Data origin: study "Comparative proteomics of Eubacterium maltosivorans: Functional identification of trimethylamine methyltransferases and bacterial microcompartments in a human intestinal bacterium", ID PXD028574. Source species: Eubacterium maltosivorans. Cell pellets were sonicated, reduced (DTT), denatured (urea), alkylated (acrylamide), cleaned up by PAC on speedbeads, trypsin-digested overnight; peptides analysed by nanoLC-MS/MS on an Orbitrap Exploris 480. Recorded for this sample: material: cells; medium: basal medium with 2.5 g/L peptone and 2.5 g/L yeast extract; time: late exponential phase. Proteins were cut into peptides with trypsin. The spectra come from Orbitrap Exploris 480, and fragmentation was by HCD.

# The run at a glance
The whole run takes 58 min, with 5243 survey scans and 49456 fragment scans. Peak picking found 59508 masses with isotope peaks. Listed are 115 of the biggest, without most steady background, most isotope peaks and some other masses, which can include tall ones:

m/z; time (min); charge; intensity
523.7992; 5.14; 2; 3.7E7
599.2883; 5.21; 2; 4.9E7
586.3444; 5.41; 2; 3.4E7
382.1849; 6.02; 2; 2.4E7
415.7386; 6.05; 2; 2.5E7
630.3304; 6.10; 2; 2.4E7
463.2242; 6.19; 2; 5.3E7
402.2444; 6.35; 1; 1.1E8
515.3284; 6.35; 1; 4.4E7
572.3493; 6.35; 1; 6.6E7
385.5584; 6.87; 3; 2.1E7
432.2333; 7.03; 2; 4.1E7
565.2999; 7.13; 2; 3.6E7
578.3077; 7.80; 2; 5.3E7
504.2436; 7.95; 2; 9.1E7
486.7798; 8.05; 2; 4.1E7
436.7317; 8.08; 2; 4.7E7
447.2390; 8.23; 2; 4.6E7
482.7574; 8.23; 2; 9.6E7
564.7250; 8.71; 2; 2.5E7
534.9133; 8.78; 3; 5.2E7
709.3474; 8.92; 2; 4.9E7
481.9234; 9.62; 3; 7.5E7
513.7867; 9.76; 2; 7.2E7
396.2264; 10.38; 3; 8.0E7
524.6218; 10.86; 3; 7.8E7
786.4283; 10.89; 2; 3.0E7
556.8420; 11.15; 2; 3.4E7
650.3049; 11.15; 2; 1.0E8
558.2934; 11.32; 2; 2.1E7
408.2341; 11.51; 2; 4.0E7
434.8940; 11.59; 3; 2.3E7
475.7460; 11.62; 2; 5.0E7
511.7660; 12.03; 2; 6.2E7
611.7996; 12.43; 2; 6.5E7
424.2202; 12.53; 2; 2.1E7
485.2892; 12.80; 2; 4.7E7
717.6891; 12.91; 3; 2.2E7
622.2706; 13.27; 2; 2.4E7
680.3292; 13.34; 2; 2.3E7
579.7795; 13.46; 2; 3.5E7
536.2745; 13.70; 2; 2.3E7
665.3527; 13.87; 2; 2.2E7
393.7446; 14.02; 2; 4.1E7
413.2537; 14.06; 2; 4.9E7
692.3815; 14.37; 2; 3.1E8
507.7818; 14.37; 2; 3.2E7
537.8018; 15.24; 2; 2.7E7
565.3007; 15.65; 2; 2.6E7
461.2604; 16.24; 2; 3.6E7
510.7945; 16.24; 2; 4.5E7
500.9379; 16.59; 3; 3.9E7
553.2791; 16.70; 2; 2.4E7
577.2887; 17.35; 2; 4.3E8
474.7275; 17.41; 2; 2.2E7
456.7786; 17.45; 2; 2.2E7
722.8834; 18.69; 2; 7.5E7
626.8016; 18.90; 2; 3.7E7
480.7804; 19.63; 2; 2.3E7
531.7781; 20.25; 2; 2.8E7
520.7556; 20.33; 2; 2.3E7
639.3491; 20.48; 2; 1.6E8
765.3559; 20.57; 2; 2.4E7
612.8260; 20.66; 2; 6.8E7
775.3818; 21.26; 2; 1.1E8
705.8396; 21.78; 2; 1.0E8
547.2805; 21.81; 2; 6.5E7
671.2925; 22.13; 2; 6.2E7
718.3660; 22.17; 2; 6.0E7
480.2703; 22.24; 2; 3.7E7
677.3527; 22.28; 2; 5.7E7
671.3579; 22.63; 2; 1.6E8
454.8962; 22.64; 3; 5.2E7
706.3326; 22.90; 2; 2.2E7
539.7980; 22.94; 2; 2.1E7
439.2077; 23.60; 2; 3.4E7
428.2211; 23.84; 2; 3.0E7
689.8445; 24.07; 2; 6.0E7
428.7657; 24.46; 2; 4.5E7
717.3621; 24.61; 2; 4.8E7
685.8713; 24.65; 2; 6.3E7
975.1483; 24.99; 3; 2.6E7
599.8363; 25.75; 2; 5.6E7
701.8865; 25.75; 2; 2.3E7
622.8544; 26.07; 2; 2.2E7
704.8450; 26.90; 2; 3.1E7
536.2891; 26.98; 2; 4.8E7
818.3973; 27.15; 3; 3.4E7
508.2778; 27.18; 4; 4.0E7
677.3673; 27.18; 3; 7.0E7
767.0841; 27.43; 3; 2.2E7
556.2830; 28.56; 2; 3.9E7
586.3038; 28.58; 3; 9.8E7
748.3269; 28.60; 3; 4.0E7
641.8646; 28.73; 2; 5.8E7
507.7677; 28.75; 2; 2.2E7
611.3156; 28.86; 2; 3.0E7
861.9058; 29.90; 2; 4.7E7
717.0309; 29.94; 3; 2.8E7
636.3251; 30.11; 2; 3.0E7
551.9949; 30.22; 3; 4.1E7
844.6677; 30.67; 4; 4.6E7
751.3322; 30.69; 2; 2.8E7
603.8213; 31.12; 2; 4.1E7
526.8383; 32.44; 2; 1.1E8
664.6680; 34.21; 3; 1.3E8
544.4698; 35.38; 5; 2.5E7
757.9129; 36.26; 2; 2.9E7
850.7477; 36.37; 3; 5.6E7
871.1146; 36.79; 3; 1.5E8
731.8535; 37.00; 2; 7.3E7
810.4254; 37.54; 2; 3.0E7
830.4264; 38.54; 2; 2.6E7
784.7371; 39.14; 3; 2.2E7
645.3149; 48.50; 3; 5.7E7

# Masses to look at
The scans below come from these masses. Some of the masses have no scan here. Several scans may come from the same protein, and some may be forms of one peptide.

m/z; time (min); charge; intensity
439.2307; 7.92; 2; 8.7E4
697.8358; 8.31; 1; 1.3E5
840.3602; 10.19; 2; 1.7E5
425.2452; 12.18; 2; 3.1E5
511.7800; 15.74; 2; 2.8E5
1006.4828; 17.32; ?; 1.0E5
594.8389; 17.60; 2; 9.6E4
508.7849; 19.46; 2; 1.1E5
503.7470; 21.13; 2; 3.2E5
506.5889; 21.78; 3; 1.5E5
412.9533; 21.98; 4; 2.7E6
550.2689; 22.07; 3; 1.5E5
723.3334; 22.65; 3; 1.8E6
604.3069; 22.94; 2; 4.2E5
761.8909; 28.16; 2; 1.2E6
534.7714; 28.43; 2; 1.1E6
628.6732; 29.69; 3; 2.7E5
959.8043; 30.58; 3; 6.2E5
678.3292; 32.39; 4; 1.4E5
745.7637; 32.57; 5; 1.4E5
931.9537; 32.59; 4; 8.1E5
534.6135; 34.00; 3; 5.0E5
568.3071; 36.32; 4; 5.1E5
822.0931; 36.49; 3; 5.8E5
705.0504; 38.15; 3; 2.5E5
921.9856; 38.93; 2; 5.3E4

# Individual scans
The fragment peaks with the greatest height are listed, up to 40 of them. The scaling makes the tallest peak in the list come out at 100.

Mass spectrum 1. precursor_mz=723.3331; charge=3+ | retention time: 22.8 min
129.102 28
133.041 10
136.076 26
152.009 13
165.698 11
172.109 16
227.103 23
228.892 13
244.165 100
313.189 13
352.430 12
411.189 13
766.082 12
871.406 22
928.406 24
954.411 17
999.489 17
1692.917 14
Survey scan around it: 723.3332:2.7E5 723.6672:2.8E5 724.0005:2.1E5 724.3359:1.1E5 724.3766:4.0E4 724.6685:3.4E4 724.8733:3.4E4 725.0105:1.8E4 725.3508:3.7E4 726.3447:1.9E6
Fragment annotation:
y1-H2O	129.102
Y immonium	136.076
a2	172.109
int PE	227.103
y2	244.165
b3	313.189
b4-NH3	411.189
y15 2+	928.406
b16-NH3 2+	954.411
y9	999.489
Possible sequences:
#1 QAIDYYYDHPEESVVDPK (prob. 60%)

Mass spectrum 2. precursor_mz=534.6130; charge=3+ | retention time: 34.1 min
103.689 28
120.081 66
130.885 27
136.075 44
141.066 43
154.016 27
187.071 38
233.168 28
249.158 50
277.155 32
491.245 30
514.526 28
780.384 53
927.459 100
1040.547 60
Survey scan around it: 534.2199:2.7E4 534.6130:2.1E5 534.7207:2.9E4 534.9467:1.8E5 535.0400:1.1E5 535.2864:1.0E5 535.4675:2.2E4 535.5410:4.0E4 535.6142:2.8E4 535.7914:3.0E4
Fragment annotation:
F immonium	120.081
Y immonium	136.075
b2	187.071
int YI-CO	249.158
int YI	277.155
y7	780.384
y8	927.459
y9	1040.547
Possible sequences:
#1 ADVYIIFAMTDKSK (prob. 90%)

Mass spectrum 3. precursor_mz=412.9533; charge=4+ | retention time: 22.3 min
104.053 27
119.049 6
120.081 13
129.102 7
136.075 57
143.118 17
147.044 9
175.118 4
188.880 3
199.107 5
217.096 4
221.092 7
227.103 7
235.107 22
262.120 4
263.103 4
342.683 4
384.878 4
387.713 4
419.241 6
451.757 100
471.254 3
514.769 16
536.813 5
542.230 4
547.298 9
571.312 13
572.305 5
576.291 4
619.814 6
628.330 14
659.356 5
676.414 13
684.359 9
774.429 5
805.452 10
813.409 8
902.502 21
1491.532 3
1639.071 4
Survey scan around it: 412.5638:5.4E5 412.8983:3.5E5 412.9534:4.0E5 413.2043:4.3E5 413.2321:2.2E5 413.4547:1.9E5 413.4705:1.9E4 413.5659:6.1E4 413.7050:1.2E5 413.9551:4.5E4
Fragment annotation:
M immonium	104.053
F immonium	120.081
y1	175.118
y5 2+	342.683
y3	419.241
y7 2+	471.254
y8 2+	514.769
y4	547.298
y9 2+	571.312
y10-NH3 2+	619.814
y10 2+	628.330
y5	684.359
y6	813.409
Possible sequences:
#1 MDFNLSKEHQMLR (prob. 99%)

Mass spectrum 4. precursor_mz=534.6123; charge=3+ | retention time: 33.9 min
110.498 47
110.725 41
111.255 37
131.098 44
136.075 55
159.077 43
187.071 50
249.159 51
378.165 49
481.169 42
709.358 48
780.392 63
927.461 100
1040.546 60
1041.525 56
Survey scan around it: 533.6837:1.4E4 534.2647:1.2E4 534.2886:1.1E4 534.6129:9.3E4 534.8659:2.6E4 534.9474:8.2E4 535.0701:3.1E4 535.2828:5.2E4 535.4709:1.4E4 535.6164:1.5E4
The same precursor as scan 2 and at about the same time. The peaks in common include scan 2's b2, y7, y8 and y9.
Fragment annotation:
Y immonium	136.075
a2	159.077
b2	187.071
int DVY	378.165
y6	709.358
y7	780.392
y8	927.461
y9	1040.546
Possible sequences:
#1 ADVYIIFAMTDKSK (prob. 90%)

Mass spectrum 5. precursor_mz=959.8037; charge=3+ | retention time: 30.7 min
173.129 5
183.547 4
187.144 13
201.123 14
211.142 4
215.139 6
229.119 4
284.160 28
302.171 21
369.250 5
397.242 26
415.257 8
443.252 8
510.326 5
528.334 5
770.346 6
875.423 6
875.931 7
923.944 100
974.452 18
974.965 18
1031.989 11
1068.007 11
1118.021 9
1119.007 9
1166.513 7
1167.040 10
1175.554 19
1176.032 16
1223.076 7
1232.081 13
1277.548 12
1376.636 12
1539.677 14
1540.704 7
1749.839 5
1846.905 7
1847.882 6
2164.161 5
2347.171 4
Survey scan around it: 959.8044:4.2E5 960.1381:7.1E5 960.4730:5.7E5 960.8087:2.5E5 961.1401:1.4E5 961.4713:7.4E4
Fragment annotation:
a2	173.129
int LT-CO	187.144
b2	201.123
int PI	211.142
int LT	215.139
y4-NH3 2+	229.119
b3-H2O	284.160
b3	302.171
b4-H2O	397.242
b4	415.257
int TILD	443.252
b5-H2O	510.326
b5	528.334
y13 2+	770.346
y15 2+	875.423
y15 2+ M+1	875.931
y16 2+	923.944
y17 2+	974.452
y18 2+	1031.989
y20 2+	1118.021
y21-H2O 2+	1166.513
y21-NH3 2+	1167.040
y21 2+	1175.554
y22-H2O 2+	1223.076
y22 2+	1232.081
y11	1277.548
y12	1376.636
y13	1539.677
y15	1749.839
y16	1846.905
Possible sequences:
#1 SLTILDTADTPPIYVEDDDKSNEAVR (prob. 90%)

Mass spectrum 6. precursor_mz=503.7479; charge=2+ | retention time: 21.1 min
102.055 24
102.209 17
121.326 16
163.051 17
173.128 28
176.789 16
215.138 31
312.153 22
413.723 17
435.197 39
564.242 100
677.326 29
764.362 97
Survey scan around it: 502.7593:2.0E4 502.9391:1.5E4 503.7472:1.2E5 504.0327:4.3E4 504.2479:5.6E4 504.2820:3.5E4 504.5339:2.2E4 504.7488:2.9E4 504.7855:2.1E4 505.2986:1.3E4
Fragment annotation:
a1	102.055
a2	215.138
b3-H2O	312.153
y3	435.197
y4	564.242
y5	677.326
y6	764.362
Possible sequences:
#1 ELSLEEMR (prob. 99%)

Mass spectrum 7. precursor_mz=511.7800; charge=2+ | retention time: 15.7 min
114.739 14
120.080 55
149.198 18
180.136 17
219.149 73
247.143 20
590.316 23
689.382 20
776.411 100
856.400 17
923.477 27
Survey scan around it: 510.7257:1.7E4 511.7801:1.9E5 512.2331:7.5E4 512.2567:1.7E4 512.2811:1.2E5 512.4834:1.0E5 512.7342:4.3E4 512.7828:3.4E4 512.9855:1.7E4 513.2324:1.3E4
Fragment annotation:
F immonium	120.080
a2	219.149
b2	247.143
y6	590.316
y7	689.382
y8	776.411
y9	923.477
Possible sequences:
#1 VFSVEAATAK (prob. 90%)

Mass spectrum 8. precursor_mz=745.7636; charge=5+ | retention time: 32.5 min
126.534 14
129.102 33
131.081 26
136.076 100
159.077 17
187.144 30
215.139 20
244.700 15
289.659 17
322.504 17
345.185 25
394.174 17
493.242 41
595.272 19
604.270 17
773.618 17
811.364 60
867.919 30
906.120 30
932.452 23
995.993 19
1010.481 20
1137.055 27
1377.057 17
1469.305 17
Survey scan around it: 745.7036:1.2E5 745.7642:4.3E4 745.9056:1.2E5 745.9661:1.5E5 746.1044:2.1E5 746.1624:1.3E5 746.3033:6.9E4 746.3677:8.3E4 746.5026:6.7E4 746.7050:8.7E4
Fragment annotation:
y1-H2O	129.102
Y immonium	136.076
a2	187.144
b2	215.139
y13 2+	811.364
y14 2+	867.919
y15 2+	932.452
b17 2+	995.993
b8	1010.481
y19 2+	1137.055
Possible sequences:
#1 TLYREFAENEAKPIAQEIDEEERFPQETVDK (prob. 60%)

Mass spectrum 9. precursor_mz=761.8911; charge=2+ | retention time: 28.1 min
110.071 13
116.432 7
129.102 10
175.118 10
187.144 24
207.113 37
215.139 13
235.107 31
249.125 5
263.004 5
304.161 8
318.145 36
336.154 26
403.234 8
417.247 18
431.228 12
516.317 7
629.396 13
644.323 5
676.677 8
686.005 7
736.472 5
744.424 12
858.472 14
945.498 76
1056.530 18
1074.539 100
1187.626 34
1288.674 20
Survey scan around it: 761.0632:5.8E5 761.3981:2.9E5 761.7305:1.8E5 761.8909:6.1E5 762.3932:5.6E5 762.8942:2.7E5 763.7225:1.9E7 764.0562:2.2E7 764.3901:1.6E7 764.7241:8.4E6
Fragment annotation:
y1	175.118
int TI-CO	187.144
a2	207.113
int TI	215.139
b2	235.107
int FT	249.125
y2	304.161
b3-H2O	318.145
b3	336.154
y3	417.247
b4-H2O	431.228
y4	516.317
y5	629.396
y6	744.424
y7	858.472
y8	945.498
y9-H2O	1056.530
y9	1074.539
y10	1187.626
y11	1288.674
Possible sequences:
#1 SFTIESNDLVIER (prob. 99%)

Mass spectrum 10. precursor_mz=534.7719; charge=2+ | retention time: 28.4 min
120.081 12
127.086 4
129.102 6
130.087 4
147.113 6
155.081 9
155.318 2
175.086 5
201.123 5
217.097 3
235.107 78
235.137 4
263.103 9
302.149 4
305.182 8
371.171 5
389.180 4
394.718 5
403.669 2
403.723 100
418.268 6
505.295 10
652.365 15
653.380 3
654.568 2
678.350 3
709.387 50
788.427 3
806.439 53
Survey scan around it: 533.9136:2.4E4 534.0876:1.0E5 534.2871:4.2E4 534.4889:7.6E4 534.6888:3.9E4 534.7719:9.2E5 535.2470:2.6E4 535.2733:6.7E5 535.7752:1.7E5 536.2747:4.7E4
Fragment annotation:
F immonium	120.081
int PG-CO	127.086
y1-H2O	129.102
y1-NH3	130.087
y1	147.113
int PG	155.081
int SI	201.123
a2	235.107
b2	263.103
int FPG	302.149
y3	305.182
int PGFS	389.180
y8-H2O 2+	394.718
y8 2+	403.723
y4	418.268
y5	505.295
y6	652.365
y7	709.387
y8-H2O	788.427
y8	806.439
Possible sequences:
#1 DFPGFSIGTK (prob. 99%)

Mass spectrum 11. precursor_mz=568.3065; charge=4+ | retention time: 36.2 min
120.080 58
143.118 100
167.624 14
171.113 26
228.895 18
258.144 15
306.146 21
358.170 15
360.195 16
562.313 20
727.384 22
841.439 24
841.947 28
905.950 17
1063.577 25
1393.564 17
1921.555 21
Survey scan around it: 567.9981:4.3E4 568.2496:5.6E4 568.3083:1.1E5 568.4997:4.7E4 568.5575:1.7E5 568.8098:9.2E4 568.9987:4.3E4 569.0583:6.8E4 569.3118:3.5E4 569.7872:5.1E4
Fragment annotation:
F immonium	120.080
a2	143.118
b2	171.113
b3	258.144
int SAF	306.146
y5	562.313
y13 2+	727.384
y15 2+	841.439
y15 2+ M+1	841.947
y10	1063.577
Possible sequences:
#1 GISAFIVEKDFPGFSIGTKEK (prob. 90%)

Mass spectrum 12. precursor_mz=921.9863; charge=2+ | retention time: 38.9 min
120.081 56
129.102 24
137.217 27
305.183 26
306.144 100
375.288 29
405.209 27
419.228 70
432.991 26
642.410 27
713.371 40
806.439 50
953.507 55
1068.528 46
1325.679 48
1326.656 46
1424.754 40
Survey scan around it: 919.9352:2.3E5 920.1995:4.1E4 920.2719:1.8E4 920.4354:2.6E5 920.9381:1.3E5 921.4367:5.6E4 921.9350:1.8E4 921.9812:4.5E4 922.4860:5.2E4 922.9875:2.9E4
Fragment annotation:
F immonium	120.081
y1-H2O	129.102
y3	305.183
b3	306.144
b4	419.228
y8	806.439
y9	953.507
y10	1068.528
y12	1325.679
y13	1424.754
Possible sequences:
#1 SAFIVEKDFPGFSIGTK (prob. 90%)

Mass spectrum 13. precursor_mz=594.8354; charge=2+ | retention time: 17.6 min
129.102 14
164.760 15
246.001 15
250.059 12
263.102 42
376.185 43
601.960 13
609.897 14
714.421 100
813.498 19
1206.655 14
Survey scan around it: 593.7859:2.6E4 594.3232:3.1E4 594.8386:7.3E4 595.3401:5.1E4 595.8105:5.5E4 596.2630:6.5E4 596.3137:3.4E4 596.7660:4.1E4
Fragment annotation:
y1-H2O	129.102
b2	263.102
b3	376.185
y6	714.421
y7	813.498
Possible sequences:
#1 DFLVPSRVQK (prob. 90%)

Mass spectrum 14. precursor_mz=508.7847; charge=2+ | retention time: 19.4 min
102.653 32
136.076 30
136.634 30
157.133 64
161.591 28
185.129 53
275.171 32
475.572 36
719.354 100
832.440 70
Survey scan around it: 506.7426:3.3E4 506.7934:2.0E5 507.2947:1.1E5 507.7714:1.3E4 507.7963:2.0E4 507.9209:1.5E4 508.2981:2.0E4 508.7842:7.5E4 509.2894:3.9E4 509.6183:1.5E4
Fragment annotation:
a2	157.133
b2	185.129
y2	275.171
y6	719.354
y7	832.440
Possible sequences:
#1 ALLSLEDQK (prob. 90%)

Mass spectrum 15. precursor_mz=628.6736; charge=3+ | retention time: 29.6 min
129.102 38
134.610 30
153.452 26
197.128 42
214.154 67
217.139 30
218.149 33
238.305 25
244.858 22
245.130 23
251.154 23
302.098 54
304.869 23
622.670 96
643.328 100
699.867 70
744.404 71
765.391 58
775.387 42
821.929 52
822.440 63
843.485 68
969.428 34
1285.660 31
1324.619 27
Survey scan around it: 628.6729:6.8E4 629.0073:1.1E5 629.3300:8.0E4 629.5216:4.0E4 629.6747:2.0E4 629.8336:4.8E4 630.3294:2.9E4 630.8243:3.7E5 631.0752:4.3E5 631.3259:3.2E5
Fragment annotation:
y1-H2O	129.102
a2	214.154
y2	218.149
int LM	245.130
p-H2O 3+	622.670
y11 2+	643.328
y12 2+	699.867
y13 2+	765.391
b13-H2O 2+	775.387
y14 2+	821.929
y11	1285.660
Possible sequences:
#1 QILMISGVDRYYQVAK (prob. 90%)

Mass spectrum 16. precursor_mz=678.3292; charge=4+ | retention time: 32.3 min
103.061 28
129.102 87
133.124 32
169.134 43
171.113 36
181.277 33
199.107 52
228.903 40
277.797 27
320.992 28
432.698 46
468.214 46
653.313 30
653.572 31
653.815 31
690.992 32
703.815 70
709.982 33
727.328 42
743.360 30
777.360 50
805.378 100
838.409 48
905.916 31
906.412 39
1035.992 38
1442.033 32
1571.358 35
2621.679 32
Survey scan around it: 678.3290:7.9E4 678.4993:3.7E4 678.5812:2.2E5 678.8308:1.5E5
Fragment annotation:
a2	171.113
b2	199.107
y7 2+	432.698
y8 2+	468.214
y18 3+	690.992
y13 2+	703.815
y6	727.328
y16 2+	905.916
y16 2+ M+1	906.412
y18 2+	1035.992
Possible sequences:
#1 TPVGEGVFIEKFGLEGDAHGGDWHR (prob. 90%)

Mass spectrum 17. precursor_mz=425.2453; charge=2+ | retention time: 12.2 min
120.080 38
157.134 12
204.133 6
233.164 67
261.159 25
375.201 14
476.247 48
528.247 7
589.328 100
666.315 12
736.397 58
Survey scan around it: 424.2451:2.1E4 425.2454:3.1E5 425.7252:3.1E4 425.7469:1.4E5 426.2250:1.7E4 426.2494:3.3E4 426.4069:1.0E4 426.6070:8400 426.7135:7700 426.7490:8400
Fragment annotation:
F immonium	120.080
y2	204.133
a2	233.164
b2	261.159
y4	375.201
y5	476.247
b5	589.328
y7	736.397
Possible sequences:
#1 IFITNGGK (prob. 99%)

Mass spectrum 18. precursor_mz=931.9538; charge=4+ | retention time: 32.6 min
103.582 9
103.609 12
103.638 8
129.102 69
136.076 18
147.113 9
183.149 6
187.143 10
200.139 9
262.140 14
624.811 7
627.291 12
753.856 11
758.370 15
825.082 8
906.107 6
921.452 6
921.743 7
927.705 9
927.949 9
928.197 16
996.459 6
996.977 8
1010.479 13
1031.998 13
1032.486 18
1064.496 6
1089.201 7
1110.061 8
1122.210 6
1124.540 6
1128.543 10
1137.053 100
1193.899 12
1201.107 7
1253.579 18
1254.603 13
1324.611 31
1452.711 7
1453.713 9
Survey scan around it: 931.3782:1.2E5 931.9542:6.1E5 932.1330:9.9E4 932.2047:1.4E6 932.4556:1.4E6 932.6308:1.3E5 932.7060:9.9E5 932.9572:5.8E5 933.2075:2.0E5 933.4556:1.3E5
Fragment annotation:
y1-H2O	129.102
Y immonium	136.076
y1	147.113
a2	187.143
int AK	200.139
y2	262.140
y10 2+	624.811
b10 2+	627.291
y12 2+	753.856
y19 3+	758.370
b23 3+	921.452
p-NH3 4+	927.705
p-NH3 4+ M+1	927.949
p-NH3 4+ M+2	928.197
y16 2+	996.459
b8	1010.479
y17 2+	1031.998
y27 3+	1064.496
b19 2+	1110.061
b28 3+	1122.210
b9	1124.540
y19-NH3 2+	1128.543
y19 2+	1137.053
y20 2+	1201.107
b10	1253.579
b11	1324.611
b12	1452.711
b12 M+1	1453.713
Possible sequences:
#1 TLYREFAENEAKPIAQEIDEEERFPQETVDK (prob. 90%)

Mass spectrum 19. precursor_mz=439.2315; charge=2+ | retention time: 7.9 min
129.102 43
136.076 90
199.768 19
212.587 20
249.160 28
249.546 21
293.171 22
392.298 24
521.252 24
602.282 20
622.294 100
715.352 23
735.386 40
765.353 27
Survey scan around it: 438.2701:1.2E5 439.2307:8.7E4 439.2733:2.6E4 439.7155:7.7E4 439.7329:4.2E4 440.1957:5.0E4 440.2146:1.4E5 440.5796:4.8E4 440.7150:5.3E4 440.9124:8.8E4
Fragment annotation:
y4	521.252
y5	622.294
y6	735.386
Possible sequences:
#1 AAITNTMR (prob. 90%)

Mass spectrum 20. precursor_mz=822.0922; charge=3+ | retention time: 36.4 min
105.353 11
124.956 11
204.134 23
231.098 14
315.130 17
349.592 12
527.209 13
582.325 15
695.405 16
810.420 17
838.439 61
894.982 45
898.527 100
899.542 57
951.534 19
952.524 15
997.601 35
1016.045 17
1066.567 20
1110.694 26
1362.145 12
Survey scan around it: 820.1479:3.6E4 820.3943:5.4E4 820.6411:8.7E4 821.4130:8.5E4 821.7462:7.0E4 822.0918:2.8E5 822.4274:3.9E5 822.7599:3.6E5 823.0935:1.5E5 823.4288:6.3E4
Fragment annotation:
y2	204.134
int TE	231.098
b4-H2O	315.130
int PKENL	582.325
int PKENLL	695.405
y14 2+	838.439
y15 2+	894.982
y8	898.527
y9	997.601
y17 2+	1016.045
y18 2+	1066.567
y10	1110.694
Possible sequences:
#1 GSSTTELIFEDC(+71.04)IVPKENLLGK (prob. 35%)

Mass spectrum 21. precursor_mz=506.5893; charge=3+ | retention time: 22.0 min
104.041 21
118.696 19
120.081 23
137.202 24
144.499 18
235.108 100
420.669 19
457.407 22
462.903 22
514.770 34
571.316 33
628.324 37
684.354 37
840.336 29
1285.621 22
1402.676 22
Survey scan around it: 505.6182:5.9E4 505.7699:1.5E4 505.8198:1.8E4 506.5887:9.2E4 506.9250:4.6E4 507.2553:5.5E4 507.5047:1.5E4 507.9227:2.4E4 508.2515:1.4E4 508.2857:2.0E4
Relative to scan 3, this peptide measures about 131.04 Da lighter. Recurring here: that scan's y5, y8 2+, y9 2+ and y10 2+.
Fragment annotation:
F immonium	120.081
a2	235.108
y8 2+	514.770
y9 2+	571.316
y10 2+	628.324
y5	684.354
Possible sequences:
#1 DFNLSKEHQMLR (prob. 90%)

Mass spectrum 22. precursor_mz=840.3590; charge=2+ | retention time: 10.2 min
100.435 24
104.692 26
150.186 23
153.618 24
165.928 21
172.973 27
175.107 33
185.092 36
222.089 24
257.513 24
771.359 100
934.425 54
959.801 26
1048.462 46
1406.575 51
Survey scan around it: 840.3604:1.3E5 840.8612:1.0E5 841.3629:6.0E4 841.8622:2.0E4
Fragment annotation:
a2	175.107
b2-H2O	185.092
y7	771.359
y8	934.425
y9	1048.462
y12	1406.575
Possible sequences:
#1 TTADDQNYGTSSYTR (prob. 90%)

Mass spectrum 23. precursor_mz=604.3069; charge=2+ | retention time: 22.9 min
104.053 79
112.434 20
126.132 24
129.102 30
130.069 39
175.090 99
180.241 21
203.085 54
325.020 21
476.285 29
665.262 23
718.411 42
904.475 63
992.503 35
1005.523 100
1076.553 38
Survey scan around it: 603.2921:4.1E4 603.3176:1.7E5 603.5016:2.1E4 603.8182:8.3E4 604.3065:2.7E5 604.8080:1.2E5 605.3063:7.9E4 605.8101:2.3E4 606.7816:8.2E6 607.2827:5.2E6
Fragment annotation:
M immonium	104.053
y1-H2O	129.102
a2	175.090
b2	203.085
y4	476.285
y6	718.411
y8	904.475
y9	1005.523
y10	1076.553
Possible sequences:
#1 MATGEIEVMVK (prob. 99%)

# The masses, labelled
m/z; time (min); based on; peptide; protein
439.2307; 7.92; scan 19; AAITNTMR; ParB/RepB/Spo0J family partition protein (A0A4P9CBK7)
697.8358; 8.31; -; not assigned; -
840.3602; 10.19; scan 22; TTADDQNYGTSSYTR; U32 family peptidase (A0A4P9C7M6)
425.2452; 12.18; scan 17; IFITNGGK; Acyl-CoA dehydrogenase (A0A4P9CAK9)
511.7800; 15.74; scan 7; VFSVEAATAK; Acyl-CoA dehydrogenase (A0A4P9CAK9)
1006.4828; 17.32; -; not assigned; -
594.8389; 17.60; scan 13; DFLVPSRVQK; aspS
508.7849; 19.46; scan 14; ALLSLEDQK; ParB/RepB/Spo0J family partition protein (A0A4P9CBK7)
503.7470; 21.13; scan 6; ELSLEEMR; U32 family peptidase (A0A4P9C7M6)
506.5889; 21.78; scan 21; DFNLSKEHQMLR; Acyl-CoA dehydrogenase (A0A4P9CAK9)
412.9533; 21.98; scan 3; MDFNLSKEHQMLR; Acyl-CoA dehydrogenase (A0A4P9CAK9)
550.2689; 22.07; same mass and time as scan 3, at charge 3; MDFNLSKEHQMLR; Acyl-CoA dehydrogenase (A0A4P9CAK9)
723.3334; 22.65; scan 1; QAIDYYYDHPEESVVDPK (uncertain); U32 family peptidase (A0A4P9C7M6), if the peptide is right
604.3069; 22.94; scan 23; MATGEIEVMVK; aspS
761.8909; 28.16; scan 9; SFTIESNDLVIER; folE
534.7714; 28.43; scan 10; DFPGFSIGTK; Acyl-CoA dehydrogenase (A0A4P9CAK9)
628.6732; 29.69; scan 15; QILMISGVDRYYQVAK; aspS
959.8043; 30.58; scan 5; SLTILDTADTPPIYVEDDDKSNEAVR; aspS
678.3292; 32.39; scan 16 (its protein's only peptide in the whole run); TPVGEGVFIEKFGLEGDAHGGDWHR; MOSC domain-containing protein (A0A4P9C5P0) (rests on one peptide)
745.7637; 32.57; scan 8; TLYREFAENEAKPIAQEIDEEERFPQETVDK (uncertain); Acyl-CoA dehydrogenase (A0A4P9CAK9), if the peptide is right
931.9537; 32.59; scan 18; TLYREFAENEAKPIAQEIDEEERFPQETVDK; Acyl-CoA dehydrogenase (A0A4P9CAK9)
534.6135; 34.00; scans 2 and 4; ADVYIIFAMTDKSK; Acyl-CoA dehydrogenase (A0A4P9CAK9)
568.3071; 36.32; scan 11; GISAFIVEKDFPGFSIGTKEK; Acyl-CoA dehydrogenase (A0A4P9CAK9)
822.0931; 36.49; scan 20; GSSTTELIFEDC(+71.04)IVPKENLLGK (only a guess); Acyl-CoA dehydrogenase (A0A4P9CAK9), if the peptide is right
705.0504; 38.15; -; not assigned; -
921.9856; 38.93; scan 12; SAFIVEKDFPGFSIGTK; Acyl-CoA dehydrogenase (A0A4P9CAK9)

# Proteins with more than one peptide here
- Scans 2, 3, 4, 7, 10, 11, 12, 17, 18 and 21: 9 peptides of Acyl-CoA dehydrogenase (CPZ25_015210, A0A4P9CAK9). These scans cover residues 1-44, 155-176, 180-200 and 311-320 of its 379 residues. Scans 8 and 20 may belong here too.
- Scans 5, 13, 15 and 23: 4 peptides of Aspartate--tRNA ligase (aspS, A0A4P9CEJ2). These scans cover residues 92-128, 182-191 and 206-221 of its 591 residues.
- Scans 6 and 22: 2 peptides of U32 family peptidase (CPZ25_008900, A0A4P9C7M6). These scans cover residues 144-151 and 309-323 of its 411 residues. Scan 1 may belong here too.
- Scans 14 and 19: 2 peptides of ParB/RepB/Spo0J family partition protein (CPZ25_013200, A0A4P9CBK7). These scans cover residues 162-169 and 193-201 of its 299 residues.